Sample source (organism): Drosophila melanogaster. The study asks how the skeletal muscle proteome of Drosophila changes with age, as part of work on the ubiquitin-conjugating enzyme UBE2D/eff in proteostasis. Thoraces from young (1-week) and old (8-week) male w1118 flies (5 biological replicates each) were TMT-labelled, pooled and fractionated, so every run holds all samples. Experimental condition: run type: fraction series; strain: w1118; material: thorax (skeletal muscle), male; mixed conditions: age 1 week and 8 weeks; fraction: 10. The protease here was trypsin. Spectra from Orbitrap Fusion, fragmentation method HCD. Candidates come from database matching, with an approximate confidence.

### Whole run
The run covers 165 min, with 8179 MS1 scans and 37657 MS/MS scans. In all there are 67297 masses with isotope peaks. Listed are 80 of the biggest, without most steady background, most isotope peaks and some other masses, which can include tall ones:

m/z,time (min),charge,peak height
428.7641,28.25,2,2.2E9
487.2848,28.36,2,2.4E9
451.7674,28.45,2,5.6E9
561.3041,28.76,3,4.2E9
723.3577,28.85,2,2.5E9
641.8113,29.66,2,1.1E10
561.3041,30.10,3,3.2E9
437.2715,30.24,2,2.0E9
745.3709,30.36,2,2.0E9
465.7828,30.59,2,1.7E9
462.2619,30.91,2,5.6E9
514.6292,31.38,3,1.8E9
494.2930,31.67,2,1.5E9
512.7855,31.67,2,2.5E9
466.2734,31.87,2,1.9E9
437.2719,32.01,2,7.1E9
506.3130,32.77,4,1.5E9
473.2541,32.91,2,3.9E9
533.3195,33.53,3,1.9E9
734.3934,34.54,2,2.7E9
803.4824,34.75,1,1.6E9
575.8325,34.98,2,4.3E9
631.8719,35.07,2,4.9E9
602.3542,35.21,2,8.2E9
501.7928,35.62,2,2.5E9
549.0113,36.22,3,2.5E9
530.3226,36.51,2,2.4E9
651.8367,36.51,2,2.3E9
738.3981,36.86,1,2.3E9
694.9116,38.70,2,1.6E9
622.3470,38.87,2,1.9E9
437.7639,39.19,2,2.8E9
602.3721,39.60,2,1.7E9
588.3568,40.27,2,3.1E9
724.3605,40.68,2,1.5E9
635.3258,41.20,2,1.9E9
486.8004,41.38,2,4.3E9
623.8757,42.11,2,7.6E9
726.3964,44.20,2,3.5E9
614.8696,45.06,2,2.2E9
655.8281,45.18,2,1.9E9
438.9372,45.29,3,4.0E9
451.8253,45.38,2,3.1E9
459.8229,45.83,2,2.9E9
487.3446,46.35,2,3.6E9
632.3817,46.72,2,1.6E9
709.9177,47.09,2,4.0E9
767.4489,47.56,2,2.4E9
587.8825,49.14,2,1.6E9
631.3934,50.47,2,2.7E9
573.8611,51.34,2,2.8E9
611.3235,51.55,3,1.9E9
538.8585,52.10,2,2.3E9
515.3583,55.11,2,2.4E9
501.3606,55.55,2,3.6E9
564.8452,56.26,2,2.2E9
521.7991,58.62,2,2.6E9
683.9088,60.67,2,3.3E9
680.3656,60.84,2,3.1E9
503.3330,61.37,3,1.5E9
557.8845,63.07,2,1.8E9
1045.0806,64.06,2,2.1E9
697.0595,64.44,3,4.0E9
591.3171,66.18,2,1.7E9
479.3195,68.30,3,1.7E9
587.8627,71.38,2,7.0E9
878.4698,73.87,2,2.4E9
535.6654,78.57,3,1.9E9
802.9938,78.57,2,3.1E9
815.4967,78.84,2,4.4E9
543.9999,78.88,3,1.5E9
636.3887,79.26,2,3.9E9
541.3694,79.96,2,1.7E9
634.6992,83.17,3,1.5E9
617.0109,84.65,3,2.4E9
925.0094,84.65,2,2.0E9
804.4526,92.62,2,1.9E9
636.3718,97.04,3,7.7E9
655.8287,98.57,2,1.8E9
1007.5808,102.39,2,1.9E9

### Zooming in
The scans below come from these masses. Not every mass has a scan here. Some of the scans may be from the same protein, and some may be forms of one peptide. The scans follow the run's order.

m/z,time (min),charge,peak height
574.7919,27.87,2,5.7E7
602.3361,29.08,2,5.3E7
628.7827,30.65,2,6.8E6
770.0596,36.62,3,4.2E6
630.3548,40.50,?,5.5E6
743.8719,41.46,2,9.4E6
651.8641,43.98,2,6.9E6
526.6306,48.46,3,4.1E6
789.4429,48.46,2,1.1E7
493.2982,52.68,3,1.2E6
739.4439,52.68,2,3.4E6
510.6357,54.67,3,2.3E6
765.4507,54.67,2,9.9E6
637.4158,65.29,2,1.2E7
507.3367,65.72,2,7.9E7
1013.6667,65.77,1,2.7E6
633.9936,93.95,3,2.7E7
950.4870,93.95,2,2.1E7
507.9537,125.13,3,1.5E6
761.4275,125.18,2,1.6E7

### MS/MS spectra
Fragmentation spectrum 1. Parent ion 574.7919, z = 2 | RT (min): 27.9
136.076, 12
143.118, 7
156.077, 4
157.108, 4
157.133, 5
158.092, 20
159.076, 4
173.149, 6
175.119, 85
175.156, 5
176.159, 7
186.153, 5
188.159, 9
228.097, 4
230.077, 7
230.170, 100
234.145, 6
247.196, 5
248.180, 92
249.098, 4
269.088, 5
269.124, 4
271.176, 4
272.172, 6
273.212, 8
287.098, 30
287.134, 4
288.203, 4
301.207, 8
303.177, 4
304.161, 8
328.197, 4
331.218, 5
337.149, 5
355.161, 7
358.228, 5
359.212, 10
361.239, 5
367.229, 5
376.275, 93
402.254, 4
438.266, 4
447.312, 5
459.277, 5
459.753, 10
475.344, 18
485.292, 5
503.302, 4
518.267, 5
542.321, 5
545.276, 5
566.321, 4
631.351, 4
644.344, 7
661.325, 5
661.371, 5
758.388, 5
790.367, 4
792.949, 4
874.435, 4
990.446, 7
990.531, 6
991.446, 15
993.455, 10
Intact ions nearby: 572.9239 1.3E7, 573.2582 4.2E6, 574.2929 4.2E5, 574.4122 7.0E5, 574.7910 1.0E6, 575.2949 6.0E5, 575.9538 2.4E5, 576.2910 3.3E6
Peak assignments:
* 157.108 = y1-H2O+
* 158.092 = y1-NH3+
* 175.119 = y1+
* 230.170 = tag ion
* 287.134 = y2-NH3+
* 304.161 = y2+
* 331.218 = a1+
* 359.212 = b1+
* 545.276 = b3+
* 644.344 = b4+
* 661.325 = y6+
* 758.388 = b5+
* 790.367 = y7+
Proposed peptide: [+229.1629]-EEGVNSER (high, 99%)

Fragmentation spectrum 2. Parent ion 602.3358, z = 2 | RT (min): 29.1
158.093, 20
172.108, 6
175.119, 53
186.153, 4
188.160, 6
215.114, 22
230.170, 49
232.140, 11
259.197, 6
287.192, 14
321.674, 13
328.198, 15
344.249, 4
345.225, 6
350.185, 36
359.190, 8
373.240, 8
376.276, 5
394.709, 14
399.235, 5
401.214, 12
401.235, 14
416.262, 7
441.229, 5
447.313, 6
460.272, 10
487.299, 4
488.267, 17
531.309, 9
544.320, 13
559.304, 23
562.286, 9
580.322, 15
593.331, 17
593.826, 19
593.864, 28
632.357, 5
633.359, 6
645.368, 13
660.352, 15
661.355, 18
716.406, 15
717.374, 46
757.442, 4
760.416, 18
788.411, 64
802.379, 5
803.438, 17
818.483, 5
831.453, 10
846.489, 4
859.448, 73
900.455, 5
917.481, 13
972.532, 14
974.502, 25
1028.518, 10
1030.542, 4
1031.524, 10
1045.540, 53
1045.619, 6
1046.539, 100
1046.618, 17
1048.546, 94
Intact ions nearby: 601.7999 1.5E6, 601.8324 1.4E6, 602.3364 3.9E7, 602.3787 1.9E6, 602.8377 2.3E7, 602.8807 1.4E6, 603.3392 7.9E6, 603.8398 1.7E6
Peak assignments:
* 158.093 = y1-NH3+
* 175.119 = y1+
* 215.114 = y2-NH3+
* 230.170 = tag ion
* 232.140 = y2+
* 259.197 = a1+
* 287.192 = b1+
* 328.198 = y3-NH3+
* 345.225 = y3+
* 373.240 = a2+
* 399.235 = y4-NH3+
* 401.235 = b2+
* 416.262 = y4+
* 460.272 = a3+
* 487.299 = y5+
* 488.267 = b3+
* 531.309 = a4+
* 544.320 = y6+
* 559.304 = b4+
* 593.331 = precursor-H2O++
* 593.826 = precursor-NH3++
* 632.357 = a5+
* 645.368 = y7+
* 660.352 = b5+
* 716.406 = y8+
* 717.374 = b6+
* 760.416 = a7+
* 788.411 = b7+
* 803.438 = y9+
* 831.453 = a8+
* 859.448 = b8+
* 900.455 = y10-NH3+
* 917.481 = y10+
* 972.532 = b9+
Proposed peptide: [+229.1629]-GNSATGAALGR (high, 99%)

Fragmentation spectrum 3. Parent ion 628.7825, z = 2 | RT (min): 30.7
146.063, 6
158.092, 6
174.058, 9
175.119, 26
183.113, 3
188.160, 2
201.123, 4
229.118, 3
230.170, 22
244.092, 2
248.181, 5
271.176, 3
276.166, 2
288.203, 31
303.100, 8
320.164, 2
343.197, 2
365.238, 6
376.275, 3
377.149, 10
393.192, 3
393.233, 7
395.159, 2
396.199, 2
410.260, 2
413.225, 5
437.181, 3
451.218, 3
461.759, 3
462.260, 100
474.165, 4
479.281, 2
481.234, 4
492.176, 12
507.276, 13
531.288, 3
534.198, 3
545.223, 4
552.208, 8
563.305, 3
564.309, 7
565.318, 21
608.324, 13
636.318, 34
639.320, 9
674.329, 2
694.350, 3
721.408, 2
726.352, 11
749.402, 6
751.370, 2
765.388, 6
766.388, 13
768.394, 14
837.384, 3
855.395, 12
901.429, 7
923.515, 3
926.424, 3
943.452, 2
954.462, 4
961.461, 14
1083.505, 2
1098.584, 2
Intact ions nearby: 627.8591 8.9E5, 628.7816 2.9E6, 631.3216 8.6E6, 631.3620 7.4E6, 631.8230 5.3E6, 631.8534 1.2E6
Peak assignments:
* 146.063 = a1+
* 158.092 = y1-NH3+
* 174.058 = b1+
* 175.119 = y1+
* 276.166 = y2+
* 303.100 = b2+
* 320.164 = y5++
* 396.199 = y3-NH3+
* 413.225 = y3+
* 639.320 = y5+
* 726.352 = y6+
* 837.384 = y7-H2O+
* 855.395 = y7+
* 954.462 = y8+
* 1083.505 = y9+
Proposed peptide: [+42.0106]-MEVESPEHTR (high, 99%)

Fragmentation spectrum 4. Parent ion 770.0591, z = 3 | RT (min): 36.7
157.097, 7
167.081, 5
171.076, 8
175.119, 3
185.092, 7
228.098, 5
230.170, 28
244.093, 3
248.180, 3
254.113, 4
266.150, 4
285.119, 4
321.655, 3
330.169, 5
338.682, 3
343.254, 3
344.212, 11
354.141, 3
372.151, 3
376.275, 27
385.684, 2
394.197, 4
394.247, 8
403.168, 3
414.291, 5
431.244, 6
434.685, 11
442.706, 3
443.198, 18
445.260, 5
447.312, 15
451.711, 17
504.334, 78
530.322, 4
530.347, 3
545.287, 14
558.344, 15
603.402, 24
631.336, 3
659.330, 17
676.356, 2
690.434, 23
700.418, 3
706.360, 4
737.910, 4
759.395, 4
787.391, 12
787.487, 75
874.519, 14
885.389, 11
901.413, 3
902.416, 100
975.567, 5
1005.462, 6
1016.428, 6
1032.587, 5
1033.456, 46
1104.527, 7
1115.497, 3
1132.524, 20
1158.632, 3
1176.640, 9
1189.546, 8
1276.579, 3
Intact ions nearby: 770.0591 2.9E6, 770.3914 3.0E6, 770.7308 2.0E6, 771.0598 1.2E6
Peak assignments:
* 157.097 = int(VG)
* 167.081 = int(SP-H2O)
* 185.092 = int(SP)
* 230.170 = tag ion
* 244.093 = int(QD)
* 344.212 = b1+
* 376.275 = y1+
* 394.247 = y6++
* 431.244 = b2+
* 447.312 = y2+
* 504.334 = y3+
* 545.287 = b3+
* 603.402 = y4+
* 631.336 = a4+
* 659.330 = b4+
* 690.434 = y5+
* 759.395 = a5+
* 787.391 = b5+
* 787.487 = y6+
* 874.519 = y7+
* 885.389 = b6-NH3+
* 902.416 = b6+
* 975.567 = y8+
* 1005.462 = a7+
* 1016.428 = b7-NH3+
* 1032.587 = y9+
* 1033.456 = b7+
* 1104.527 = a8+
* 1115.497 = b8-NH3+
* 1132.524 = b8+
* 1158.632 = y11-H2O+
* 1176.640 = y11+
* 1189.546 = b9+
* 1276.579 = b10+
Proposed peptide: [+229.1629]-NSNNQDMVGSGTSPSVGAK[+229.1629] (high, 99%)

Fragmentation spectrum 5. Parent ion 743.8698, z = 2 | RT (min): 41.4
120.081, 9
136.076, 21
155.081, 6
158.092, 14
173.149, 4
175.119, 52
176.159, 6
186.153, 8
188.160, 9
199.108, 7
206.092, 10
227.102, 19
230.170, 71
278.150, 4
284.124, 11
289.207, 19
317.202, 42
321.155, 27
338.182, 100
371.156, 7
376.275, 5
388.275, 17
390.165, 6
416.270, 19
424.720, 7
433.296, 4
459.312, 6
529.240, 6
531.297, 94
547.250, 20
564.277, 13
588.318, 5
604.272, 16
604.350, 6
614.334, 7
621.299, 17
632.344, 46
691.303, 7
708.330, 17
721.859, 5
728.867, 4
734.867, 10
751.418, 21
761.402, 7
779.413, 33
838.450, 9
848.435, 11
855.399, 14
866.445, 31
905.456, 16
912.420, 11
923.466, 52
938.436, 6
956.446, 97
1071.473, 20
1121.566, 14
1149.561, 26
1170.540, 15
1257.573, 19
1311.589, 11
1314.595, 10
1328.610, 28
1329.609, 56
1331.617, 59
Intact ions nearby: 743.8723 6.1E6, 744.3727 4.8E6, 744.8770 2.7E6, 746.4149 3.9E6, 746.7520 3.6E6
Peak assignments:
* 120.081 = Imm-F
* 136.076 = Imm-Y
* 155.081 = int(GP)
* 158.092 = y1-NH3+
* 175.119 = y1+
* 199.108 = int(PE-CO)
* 227.102 = int(PE)
* 230.170 = tag ion
* 284.124 = int(GPE)
* 289.207 = a1+
* 317.202 = b1+
* 321.155 = y2-NH3+
* 338.182 = y2+
* 371.156 = int(SGPE)
* 388.275 = a2+
* 390.165 = int(PEY)
* 416.270 = b2+
* 531.297 = b3+
* 547.250 = y4-NH3+
* 564.277 = y4+
* 604.272 = y5-NH3+
* 604.350 = a4+
* 614.334 = b4-H2O+
* 621.299 = y5+
* 632.344 = b4+
* 691.303 = y6-NH3+
* 708.330 = y6+
* 734.867 = precursor-H2O++
* 751.418 = a5+
* 761.402 = b5-H2O+
* 779.413 = b5+
* 838.450 = a6+
* 848.435 = b6-H2O+
* 855.399 = y7+
* 866.445 = b6+
* 905.456 = b7-H2O+
* 923.466 = b7+
* 938.436 = y8-H2O+
* 956.446 = y8+
* 1071.473 = y9+
* 1121.566 = a9+
* 1149.561 = b9+
* 1170.540 = y10+
Proposed peptide: [+229.1629]-SVDTFSGPEYR (high, 99%)

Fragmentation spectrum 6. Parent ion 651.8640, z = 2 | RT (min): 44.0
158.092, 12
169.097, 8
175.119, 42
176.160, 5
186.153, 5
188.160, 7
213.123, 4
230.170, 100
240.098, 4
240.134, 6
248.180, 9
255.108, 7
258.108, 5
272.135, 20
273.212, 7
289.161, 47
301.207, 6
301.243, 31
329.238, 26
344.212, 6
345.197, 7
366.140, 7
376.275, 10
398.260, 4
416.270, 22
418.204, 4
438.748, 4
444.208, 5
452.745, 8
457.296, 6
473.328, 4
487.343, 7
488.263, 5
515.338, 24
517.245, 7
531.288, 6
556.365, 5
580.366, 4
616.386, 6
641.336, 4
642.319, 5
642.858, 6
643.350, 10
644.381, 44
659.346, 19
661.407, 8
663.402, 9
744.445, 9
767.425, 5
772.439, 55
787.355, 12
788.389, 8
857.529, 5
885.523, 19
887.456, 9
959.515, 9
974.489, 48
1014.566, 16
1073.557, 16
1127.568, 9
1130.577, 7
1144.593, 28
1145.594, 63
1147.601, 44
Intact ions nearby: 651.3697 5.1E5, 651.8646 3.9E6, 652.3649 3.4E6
Peak assignments:
* 158.092 = y1-NH3+
* 175.119 = y1+
* 230.170 = tag ion
* 240.098 = int(EQ-H2O)
* 258.108 = int(EQ)
* 272.135 = y2-NH3+
* 289.161 = y2+
* 301.243 = a1+
* 329.238 = b1+
* 398.260 = b2-H2O+
* 416.270 = b2+
* 418.204 = y3+
* 444.208 = int(SVEQ)
* 487.343 = a3+
* 515.338 = b3+
* 531.288 = y4+
* 616.386 = a4+
* 641.336 = y5-H2O+
* 642.319 = y5-NH3+
* 642.858 = precursor-H2O++
* 643.350 = precursor-NH3++
* 644.381 = b4+
* 659.346 = y5+
* 744.445 = a5+
* 772.439 = b5+
* 788.389 = y6+
* 857.529 = a6+
* 885.523 = b6+
* 887.456 = y7+
* 974.489 = y8+
* 1014.566 = b7+
Proposed peptide: [+229.1629]-VSVEQLENR (high, 99%)

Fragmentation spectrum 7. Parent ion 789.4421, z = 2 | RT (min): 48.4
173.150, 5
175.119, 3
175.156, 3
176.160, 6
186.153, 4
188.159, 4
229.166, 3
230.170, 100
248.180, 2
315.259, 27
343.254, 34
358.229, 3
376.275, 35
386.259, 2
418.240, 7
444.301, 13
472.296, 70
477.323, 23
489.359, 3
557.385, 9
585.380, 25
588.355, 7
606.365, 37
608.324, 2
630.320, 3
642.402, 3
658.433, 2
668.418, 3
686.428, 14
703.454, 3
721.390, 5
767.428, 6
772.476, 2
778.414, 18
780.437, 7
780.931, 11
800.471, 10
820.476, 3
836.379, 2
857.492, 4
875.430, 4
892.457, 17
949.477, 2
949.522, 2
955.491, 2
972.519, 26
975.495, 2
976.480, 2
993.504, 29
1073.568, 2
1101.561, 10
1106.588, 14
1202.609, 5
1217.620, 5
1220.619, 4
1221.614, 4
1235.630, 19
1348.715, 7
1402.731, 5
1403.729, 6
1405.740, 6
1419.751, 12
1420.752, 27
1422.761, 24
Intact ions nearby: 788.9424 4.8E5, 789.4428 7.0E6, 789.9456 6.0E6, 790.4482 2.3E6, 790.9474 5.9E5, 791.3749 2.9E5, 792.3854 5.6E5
Peak assignments:
* 230.170 = tag ion
* 315.259 = a1+
* 343.254 = b1+
* 376.275 = y1+
* 444.301 = a2+
* 472.296 = b2+
* 477.323 = y2+
* 557.385 = a3+
* 585.380 = b3+
* 588.355 = y3-H2O+
* 606.365 = y3+
* 658.433 = a4+
* 668.418 = b4-H2O+
* 686.428 = b4+
* 721.390 = y4+
* 772.476 = a5+
* 778.414 = y5+
* 780.437 = precursor-H2O++
* 780.931 = precursor-NH3++
* 800.471 = b5+
* 857.492 = b6+
* 875.430 = y6-NH3+
* 892.457 = y6+
* 955.491 = b7-NH3+
* 972.519 = b7+
* 975.495 = y7-H2O+
* 976.480 = y7-NH3+
* 993.504 = y7+
* 1073.568 = a8+
* 1101.561 = b8+
* 1106.588 = y8+
* 1202.609 = b9+
* 1217.620 = y9-H2O+
* 1235.630 = y9+
Proposed peptide: [+229.1629]-IEITNGDETK[+229.1629] (high, 99%)

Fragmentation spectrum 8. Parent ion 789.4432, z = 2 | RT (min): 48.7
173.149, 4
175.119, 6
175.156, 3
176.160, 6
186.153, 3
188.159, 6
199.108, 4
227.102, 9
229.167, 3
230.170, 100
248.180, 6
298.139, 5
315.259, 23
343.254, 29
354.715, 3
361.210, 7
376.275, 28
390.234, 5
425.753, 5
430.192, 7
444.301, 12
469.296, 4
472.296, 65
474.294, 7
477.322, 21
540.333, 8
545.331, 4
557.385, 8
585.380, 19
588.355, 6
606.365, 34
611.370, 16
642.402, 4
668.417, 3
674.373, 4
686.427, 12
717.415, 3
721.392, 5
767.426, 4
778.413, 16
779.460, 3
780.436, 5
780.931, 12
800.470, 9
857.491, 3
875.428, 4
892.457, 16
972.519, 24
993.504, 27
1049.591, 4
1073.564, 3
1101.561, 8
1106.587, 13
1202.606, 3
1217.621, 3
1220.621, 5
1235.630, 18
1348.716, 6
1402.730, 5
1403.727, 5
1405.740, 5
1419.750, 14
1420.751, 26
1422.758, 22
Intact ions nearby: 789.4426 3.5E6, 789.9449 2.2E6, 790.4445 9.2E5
The same precursor as scan 7 and at about the same time. The peaks in common include scan 7's y2+, y3+, y4+, y5+, y6+, y7+, y8+ and y9+.
Peak assignments:
* 230.170 = tag ion
* 315.259 = a1+
* 343.254 = b1+
* 376.275 = y1+
* 444.301 = a2+
* 472.296 = b2+
* 477.322 = y2+
* 557.385 = a3+
* 585.380 = b3+
* 588.355 = y3-H2O+
* 606.365 = y3+
* 668.417 = b4-H2O+
* 686.427 = b4+
* 721.392 = y4+
* 778.413 = y5+
* 780.436 = precursor-H2O++
* 780.931 = precursor-NH3++
* 800.470 = b5+
* 857.491 = b6+
* 875.428 = y6-NH3+
* 892.457 = y6+
* 972.519 = b7+
* 993.504 = y7+
* 1073.564 = a8+
* 1101.561 = b8+
* 1106.587 = y8+
* 1202.606 = b9+
* 1217.621 = y9-H2O+
* 1235.630 = y9+
Proposed peptide: [+229.1629]-IEITNGDETK[+229.1629] (high, 99%)

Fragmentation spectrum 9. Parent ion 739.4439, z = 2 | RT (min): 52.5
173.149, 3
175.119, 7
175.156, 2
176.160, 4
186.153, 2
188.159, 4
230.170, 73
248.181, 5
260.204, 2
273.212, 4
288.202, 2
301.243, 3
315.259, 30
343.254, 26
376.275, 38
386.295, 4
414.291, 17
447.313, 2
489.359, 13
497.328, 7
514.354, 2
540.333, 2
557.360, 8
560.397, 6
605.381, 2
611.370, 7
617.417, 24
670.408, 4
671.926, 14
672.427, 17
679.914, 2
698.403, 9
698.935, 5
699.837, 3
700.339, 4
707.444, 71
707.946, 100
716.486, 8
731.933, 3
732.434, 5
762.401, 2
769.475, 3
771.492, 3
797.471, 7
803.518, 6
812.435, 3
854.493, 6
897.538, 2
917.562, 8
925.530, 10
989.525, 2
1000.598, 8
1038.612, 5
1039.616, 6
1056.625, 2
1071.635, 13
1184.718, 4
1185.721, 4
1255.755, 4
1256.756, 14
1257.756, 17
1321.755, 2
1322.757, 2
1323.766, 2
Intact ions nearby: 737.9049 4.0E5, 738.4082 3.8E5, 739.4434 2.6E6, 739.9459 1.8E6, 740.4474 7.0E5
Peak assignments:
* 230.170 = tag ion
* 315.259 = a1+
* 343.254 = b1+
* 376.275 = y1+
* 386.295 = a2+
* 414.291 = b2+
* 489.359 = y2+
* 497.328 = b3-CH4SO+
* 560.397 = y3+
* 611.370 = b4-CH4SO+
* 617.417 = y4+
* 698.403 = b5-CH4SO+
* 707.444 = precursor-CH4SO++
* 707.946 = precursor-CH4SO++ isotope
* 716.486 = y5+
* 762.401 = b5+
* 797.471 = b6-CH4SO+
* 803.518 = y6+
* 854.493 = b7-CH4SO+
* 917.562 = y7+
* 925.530 = b8-CH4SO+
* 989.525 = b8+
* 1000.598 = y8-CH4SO+
* 1038.612 = b9-CH4SO+
* 1039.616 = b9-CH4SO+ isotope
* 1071.635 = y9-CH4SO+
Proposed peptide: [+229.1629]-IAM[+15.9949]NSVGAIK[+229.1629] (high, 99%)

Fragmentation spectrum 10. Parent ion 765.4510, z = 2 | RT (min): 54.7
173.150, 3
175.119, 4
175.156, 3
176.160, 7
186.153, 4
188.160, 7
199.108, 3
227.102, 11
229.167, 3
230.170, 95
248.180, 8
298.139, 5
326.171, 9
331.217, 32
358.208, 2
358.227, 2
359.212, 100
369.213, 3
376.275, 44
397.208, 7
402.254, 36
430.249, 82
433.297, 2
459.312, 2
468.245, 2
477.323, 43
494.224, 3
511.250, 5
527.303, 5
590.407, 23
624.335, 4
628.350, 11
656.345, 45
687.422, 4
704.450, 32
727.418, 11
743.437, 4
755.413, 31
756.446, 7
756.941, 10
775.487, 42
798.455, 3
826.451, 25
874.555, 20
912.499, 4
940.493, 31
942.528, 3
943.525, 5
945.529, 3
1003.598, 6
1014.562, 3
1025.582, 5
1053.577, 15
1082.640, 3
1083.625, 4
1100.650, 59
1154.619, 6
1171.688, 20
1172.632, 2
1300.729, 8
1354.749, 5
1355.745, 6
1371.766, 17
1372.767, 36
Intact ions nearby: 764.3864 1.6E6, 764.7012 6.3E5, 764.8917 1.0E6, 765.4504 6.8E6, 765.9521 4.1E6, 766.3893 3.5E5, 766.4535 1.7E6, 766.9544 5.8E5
Peak assignments:
* 199.108 = int(PE-CO)
* 227.102 = int(PE)
* 230.170 = tag ion
* 298.139 = int(APE)
* 326.171 = int(PEV)
* 331.217 = a1+
* 359.212 = b1+
* 376.275 = y1+
* 397.208 = int(APEV)
* 402.254 = a2+
* 430.249 = b2+
* 459.312 = y2-H2O+
* 477.323 = y2+
* 511.250 = int(PEVAN)
* 527.303 = b3+
* 590.407 = y3+
* 624.335 = int(PEVANL)
* 628.350 = a4+
* 656.345 = b4+
* 687.422 = y4-NH3+
* 704.450 = y4+
* 727.418 = a5+
* 755.413 = b5+
* 756.446 = precursor-H2O++
* 756.941 = precursor-NH3++
* 775.487 = y5+
* 798.455 = a6+
* 826.451 = b6+
* 874.555 = y6+
* 912.499 = a7+
* 940.493 = b7+
* 1003.598 = y7+
* 1025.582 = a8+
* 1053.577 = b8+
* 1082.640 = y8-H2O+
* 1083.625 = y8-NH3+
* 1100.650 = y8+
* 1154.619 = b9+
* 1171.688 = y9+
Proposed peptide: [+229.1629]-EAPEVANLTK[+229.1629] (high, 99%)

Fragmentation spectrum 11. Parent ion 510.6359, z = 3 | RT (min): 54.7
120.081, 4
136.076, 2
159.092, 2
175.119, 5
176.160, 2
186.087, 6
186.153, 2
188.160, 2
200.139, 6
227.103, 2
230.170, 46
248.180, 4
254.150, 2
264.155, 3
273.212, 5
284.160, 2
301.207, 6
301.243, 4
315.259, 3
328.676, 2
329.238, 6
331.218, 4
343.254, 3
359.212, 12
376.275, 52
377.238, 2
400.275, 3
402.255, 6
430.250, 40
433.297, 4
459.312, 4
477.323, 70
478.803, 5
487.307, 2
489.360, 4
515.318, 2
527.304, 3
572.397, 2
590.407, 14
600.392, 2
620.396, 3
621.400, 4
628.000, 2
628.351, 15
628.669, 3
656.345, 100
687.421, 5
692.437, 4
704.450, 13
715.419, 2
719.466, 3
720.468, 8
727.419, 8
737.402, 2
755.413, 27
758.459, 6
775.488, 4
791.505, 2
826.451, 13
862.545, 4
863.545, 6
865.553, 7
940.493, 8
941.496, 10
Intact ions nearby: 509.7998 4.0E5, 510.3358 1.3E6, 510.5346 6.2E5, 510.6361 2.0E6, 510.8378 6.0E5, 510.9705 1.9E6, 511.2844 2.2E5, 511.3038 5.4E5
The same neutral mass as scan 10, at another charge and at about the same time. Shared peaks include scan 10's b5+, b6+, b7+, y1+, y2+, y3+, y4+ and y5+.
Peak assignments:
* 186.087 = int(AN)
* 227.103 = int(PE)
* 230.170 = tag ion
* 331.218 = a1+
* 359.212 = b1+
* 376.275 = y1+
* 402.255 = a2+
* 430.250 = b2+
* 459.312 = y2-H2O+
* 477.323 = y2+
* 527.304 = b3+
* 572.397 = y3-H2O+
* 590.407 = y3+
* 628.351 = a4+
* 656.345 = b4+
* 687.421 = y4-NH3+
* 704.450 = y4+
* 727.419 = a5+
* 737.402 = b5-H2O+
* 755.413 = b5+
* 758.459 = y5-NH3+
* 775.488 = y5+
* 826.451 = b6+
* 940.493 = b7+
* 941.496 = b7+ isotope
Proposed peptide: [+229.1629]-EAPEVANLTK[+229.1629] (high, 99%)

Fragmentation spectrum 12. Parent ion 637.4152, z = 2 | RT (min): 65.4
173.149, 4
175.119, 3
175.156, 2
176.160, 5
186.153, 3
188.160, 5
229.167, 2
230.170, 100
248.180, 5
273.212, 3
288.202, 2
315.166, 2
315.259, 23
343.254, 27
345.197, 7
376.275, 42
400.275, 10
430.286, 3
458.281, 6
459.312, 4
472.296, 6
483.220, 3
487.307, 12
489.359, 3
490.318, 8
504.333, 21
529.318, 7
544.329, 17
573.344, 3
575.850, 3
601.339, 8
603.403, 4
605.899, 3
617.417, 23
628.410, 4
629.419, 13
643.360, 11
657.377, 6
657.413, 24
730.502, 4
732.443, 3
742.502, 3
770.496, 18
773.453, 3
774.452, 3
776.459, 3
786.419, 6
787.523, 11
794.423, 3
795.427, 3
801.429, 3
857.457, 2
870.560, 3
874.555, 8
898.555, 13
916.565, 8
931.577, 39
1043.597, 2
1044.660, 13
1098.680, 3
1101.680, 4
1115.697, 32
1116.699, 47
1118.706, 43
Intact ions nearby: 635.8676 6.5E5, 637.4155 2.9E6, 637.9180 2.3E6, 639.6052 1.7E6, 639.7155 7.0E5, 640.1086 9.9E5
Peak assignments:
* 230.170 = tag ion
* 315.166 = int(GSGI)
* 315.259 = a1+
* 343.254 = b1+
* 376.275 = y1+
* 400.275 = b2+
* 459.312 = a3+
* 487.307 = b3+
* 504.333 = y2+
* 544.329 = b4+
* 617.417 = y3+
* 628.410 = precursor-H2O++
* 629.419 = a5+
* 657.413 = b5+
* 730.502 = y4+
* 742.502 = a6+
* 770.496 = b6+
* 787.523 = y5+
* 870.560 = a7+
* 874.555 = y6+
* 898.555 = b7+
* 931.577 = y7+
Proposed peptide: [+229.1629]-IGSGILQK[+229.1629] (high, 99%)

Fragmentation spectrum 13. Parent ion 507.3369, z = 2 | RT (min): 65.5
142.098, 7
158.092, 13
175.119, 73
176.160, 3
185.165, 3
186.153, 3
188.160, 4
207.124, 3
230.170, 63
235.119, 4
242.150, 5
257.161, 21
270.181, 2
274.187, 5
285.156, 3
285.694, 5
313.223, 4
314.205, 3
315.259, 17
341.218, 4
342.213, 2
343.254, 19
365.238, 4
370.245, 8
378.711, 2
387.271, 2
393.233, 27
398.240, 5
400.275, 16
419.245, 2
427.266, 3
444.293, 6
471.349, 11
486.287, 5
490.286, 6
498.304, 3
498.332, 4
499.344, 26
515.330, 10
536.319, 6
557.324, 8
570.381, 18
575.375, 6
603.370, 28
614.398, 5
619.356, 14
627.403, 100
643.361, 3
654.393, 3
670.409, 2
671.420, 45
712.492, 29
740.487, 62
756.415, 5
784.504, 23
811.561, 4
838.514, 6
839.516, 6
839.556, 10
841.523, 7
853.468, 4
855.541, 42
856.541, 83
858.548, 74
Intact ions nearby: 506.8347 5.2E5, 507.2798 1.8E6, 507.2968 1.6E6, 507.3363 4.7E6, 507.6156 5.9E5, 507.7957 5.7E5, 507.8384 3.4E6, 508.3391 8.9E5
Peak assignments:
* 158.092 = y1-NH3+
* 175.119 = y1+
* 230.170 = tag ion
* 242.150 = int(AGL)
* 257.161 = y2-NH3+
* 270.181 = int(GLV)
* 274.187 = y2+
* 285.156 = int(GVAG)
* 315.259 = a1+
* 341.218 = int(VAGL)
* 343.254 = b1+
* 370.245 = y3-NH3+
* 387.271 = y3+
* 400.275 = b2+
* 427.266 = y4-NH3+
* 444.293 = y4+
* 471.349 = a3+
* 498.304 = y5-NH3+
* 498.332 = precursor-H2O++
* 499.344 = b3+
* 515.330 = y5+
* 570.381 = b4+
* 614.398 = y6+
* 627.403 = b5+
* 654.393 = y7-NH3+
* 671.420 = y7+
* 712.492 = a6+
* 740.487 = b6+
* 811.561 = a7+
* 839.556 = b7+
Proposed peptide: [+229.1629]-LGVAGLVR (high, 99%)

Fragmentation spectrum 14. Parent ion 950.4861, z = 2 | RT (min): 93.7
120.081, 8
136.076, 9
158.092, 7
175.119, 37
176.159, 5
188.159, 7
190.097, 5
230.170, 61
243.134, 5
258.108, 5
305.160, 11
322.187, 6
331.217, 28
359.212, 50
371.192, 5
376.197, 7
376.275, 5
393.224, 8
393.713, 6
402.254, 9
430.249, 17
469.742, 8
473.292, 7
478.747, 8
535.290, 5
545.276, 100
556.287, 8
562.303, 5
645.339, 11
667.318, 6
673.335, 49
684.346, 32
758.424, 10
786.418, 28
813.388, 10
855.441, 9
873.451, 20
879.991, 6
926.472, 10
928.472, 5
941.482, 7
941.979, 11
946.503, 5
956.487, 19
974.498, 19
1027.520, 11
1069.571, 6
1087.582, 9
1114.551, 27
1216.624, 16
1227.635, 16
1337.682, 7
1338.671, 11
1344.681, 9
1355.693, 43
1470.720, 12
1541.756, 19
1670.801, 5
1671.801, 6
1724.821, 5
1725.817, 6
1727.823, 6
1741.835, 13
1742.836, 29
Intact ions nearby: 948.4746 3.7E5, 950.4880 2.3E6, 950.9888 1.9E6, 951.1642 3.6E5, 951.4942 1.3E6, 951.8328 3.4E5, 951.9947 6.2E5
Peak assignments:
* 120.081 = Imm-F
* 136.076 = Imm-Y
* 158.092 = y1-NH3+
* 175.119 = y1+
* 230.170 = tag ion
* 243.134 = int(LE)
* 258.108 = int(EQ)
* 305.160 = y2-NH3+
* 322.187 = y2+
* 331.217 = a1+
* 359.212 = b1+
* 371.192 = int(LEQ)
* 376.197 = y3-NH3+
* 393.224 = y3+
* 402.254 = a2+
* 430.249 = b2+
* 545.276 = b3+
* 556.287 = y4+
* 645.339 = a4+
* 667.318 = y5-NH3+
* 673.335 = b4+
* 684.346 = y5+
* 758.424 = a5+
* 786.418 = b5+
* 813.388 = y6+
* 855.441 = b6-H2O+
* 873.451 = b6+
* 926.472 = y7+
* 941.482 = precursor-H2O++
* 941.979 = precursor-NH3++
* 946.503 = a7+
* 956.487 = b7-H2O+
* 974.498 = b7+
* 1027.520 = y8+
* 1069.571 = b8-H2O+
* 1087.582 = b8+
* 1114.551 = y9+
* 1216.624 = b9+
* 1227.635 = y10+
* 1337.682 = y11-H2O+
* 1338.671 = y11-NH3+
* 1344.681 = b10+
* 1355.693 = y11+
* 1470.720 = y12+
* 1541.756 = y13+
Proposed peptide: [+229.1629]-EADQLSTLEQYAFR (high, 99%)

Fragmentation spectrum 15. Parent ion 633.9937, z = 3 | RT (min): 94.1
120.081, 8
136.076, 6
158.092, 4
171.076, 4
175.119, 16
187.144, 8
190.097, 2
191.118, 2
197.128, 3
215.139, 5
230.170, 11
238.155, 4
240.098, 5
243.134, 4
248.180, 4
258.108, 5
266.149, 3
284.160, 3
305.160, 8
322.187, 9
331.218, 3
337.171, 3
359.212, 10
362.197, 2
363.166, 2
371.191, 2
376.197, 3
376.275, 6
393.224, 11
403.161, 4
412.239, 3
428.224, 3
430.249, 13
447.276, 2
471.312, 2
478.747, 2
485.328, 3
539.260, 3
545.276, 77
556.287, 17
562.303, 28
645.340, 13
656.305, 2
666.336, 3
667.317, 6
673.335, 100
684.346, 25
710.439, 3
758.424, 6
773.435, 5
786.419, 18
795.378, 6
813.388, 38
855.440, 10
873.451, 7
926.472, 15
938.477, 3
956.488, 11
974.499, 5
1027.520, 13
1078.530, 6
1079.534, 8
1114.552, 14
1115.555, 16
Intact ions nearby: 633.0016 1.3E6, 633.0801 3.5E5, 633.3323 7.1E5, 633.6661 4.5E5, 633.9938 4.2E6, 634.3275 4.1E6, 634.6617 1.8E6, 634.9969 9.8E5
The same neutral mass as scan 14, in a different charge state and at about the same time. The peaks in common include scan 14's y2+, y3+, y4+, y5+, y6+, y7+, y8+ and y9+.
Peak assignments:
* 120.081 = Imm-F
* 136.076 = Imm-Y
* 158.092 = y1-NH3+
* 175.119 = y1+
* 187.144 = int(TL-CO)
* 197.128 = int(TL-H2O)
* 215.139 = int(TL)
* 230.170 = tag ion
* 240.098 = int(EQ-H2O)
* 243.134 = int(LE)
* 258.108 = int(EQ)
* 305.160 = y2-NH3+
* 322.187 = y2+
* 331.218 = a1+
* 359.212 = b1+
* 363.166 = int(QYA)
* 371.191 = int(LEQ)
* 376.197 = y3-NH3+
* 393.224 = y3+
* 412.239 = b2-H2O+
* 430.249 = b2+
* 539.260 = y4-NH3+
* 545.276 = b3+
* 556.287 = y4+
* 645.340 = a4+
* 656.305 = b4-NH3+
* 667.317 = y5-NH3+
* 673.335 = b4+
* 684.346 = y5+
* 758.424 = a5+
* 786.419 = b5+
* 795.378 = y6-H2O+
* 813.388 = y6+
* 855.440 = b6-H2O+
* 873.451 = b6+
* 926.472 = y7+
* 956.488 = b7-H2O+
* 974.499 = b7+
* 1027.520 = y8+
* 1114.552 = y9+
* 1115.555 = y9+ isotope
Proposed peptide: [+229.1629]-EADQLSTLEQYAFR (high, 99%)

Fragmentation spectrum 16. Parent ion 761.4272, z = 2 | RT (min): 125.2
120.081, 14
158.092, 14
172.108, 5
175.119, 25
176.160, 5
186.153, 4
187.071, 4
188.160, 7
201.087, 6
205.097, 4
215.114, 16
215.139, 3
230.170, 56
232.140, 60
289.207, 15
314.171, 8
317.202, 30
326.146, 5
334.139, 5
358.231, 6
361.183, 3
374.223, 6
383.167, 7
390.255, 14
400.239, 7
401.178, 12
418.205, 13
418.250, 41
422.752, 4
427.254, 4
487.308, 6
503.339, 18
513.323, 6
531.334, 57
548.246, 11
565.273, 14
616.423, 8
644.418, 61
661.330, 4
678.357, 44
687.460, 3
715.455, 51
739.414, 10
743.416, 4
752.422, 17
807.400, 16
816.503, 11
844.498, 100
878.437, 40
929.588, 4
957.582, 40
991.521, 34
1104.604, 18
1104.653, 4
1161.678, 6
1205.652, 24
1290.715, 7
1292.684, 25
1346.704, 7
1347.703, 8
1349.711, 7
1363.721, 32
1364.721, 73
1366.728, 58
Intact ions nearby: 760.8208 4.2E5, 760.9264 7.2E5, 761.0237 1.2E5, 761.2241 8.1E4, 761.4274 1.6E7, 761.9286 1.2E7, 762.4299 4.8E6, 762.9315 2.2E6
Peak assignments:
* 120.081 = Imm-F
* 158.092 = y1-NH3+
* 175.119 = y1+
* 187.071 = int(GE)
* 201.087 = int(AE)
* 205.097 = int(FG)
* 215.114 = y2-NH3+
* 215.139 = int(TL)
* 230.170 = tag ion
* 232.140 = y2+
* 289.207 = a1+
* 314.171 = int(LAE)
* 317.202 = b1+
* 334.139 = int(FGE)
* 361.183 = y3+
* 390.255 = a2+
* 400.239 = b2-H2O+
* 401.178 = y4-NH3+
* 418.205 = y4+
* 418.250 = b2+
* 427.254 = int(LLAE)
* 503.339 = a3+
* 513.323 = b3-H2O+
* 531.334 = b3+
* 548.246 = y5-NH3+
* 565.273 = y5+
* 616.423 = a4+
* 644.418 = b4+
* 661.330 = y6-NH3+
* 678.357 = y6+
* 687.460 = a5+
* 715.455 = b5+
* 752.422 = precursor-H2O++
* 807.400 = y7+
* 816.503 = a6+
* 844.498 = b6+
* 878.437 = y8+
* 929.588 = a7+
* 957.582 = b7+
* 991.521 = y9+
* 1104.604 = y10+
* 1104.653 = b8+
* 1161.678 = b9+
* 1205.652 = y11+
* 1290.715 = b10+
Proposed peptide: [+229.1629]-STLLAELFGEGR (high, 99%)

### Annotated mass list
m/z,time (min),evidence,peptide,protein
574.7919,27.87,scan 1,[+229.1629]-EEGVNSER,Pfas
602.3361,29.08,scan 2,[+229.1629]-GNSATGAALGR,Gp210
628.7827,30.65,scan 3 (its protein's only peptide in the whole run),[+42.0106]-MEVESPEHTR,Snx1 (rests on one peptide)
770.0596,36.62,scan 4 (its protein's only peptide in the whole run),[+229.1629]-NSNNQDMVGSGTSPSVGAK[+229.1629],SD21944p (Q8MSQ2) (rests on one peptide)
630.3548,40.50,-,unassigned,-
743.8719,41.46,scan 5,[+229.1629]-SVDTFSGPEYR,Gp210
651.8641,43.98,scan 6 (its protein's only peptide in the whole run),[+229.1629]-VSVEQLENR,hfw (rests on one peptide)
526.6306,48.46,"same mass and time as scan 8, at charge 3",[+229.1629]-IEITNGDETK[+229.1629],Gp210
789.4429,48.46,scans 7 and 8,[+229.1629]-IEITNGDETK[+229.1629],Gp210
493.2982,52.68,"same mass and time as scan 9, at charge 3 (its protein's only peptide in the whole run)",[+229.1629]-IAM[+15.9949]NSVGAIK[+229.1629],"Uncharacterized protein, isoform T (B7YZL3) (rests on one peptide)"
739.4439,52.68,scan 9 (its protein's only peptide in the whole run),[+229.1629]-IAM[+15.9949]NSVGAIK[+229.1629],"Uncharacterized protein, isoform T (B7YZL3) (rests on one peptide)"
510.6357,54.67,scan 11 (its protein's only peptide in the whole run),[+229.1629]-EAPEVANLTK[+229.1629],RNA helicase (Q7K4L8) (rests on one peptide)
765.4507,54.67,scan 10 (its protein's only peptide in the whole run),[+229.1629]-EAPEVANLTK[+229.1629],RNA helicase (Q7K4L8) (rests on one peptide)
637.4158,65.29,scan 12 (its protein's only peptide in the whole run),[+229.1629]-IGSGILQK[+229.1629],"Uncharacterized protein, isoform B (Q7KUX2) (rests on one peptide)"
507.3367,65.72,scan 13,[+229.1629]-LGVAGLVR,CCT5
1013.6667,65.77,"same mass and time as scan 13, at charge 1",[+229.1629]-LGVAGLVR,CCT5
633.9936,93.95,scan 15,[+229.1629]-EADQLSTLEQYAFR,CCT5
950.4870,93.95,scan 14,[+229.1629]-EADQLSTLEQYAFR,CCT5
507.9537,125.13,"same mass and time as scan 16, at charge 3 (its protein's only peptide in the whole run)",[+229.1629]-STLLAELFGEGR,Ktl (rests on one peptide)
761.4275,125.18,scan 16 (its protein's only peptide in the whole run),[+229.1629]-STLLAELFGEGR,Ktl (rests on one peptide)

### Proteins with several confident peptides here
- Scans 2, 5, 7 and 8: 3 peptides of Nuclear pore membrane glycoprotein 210 (Gp210, A1Z6H7). These scans cover residues 284-294, 1509-1518 and 1540-1550 of its 1876 residues.
- Scans 13, 14 and 15: 2 peptides of T-complex protein 1 subunit epsilon (CCT5, Q7KKI0). These scans cover residues 354-361 and 437-450 of its 542 residues.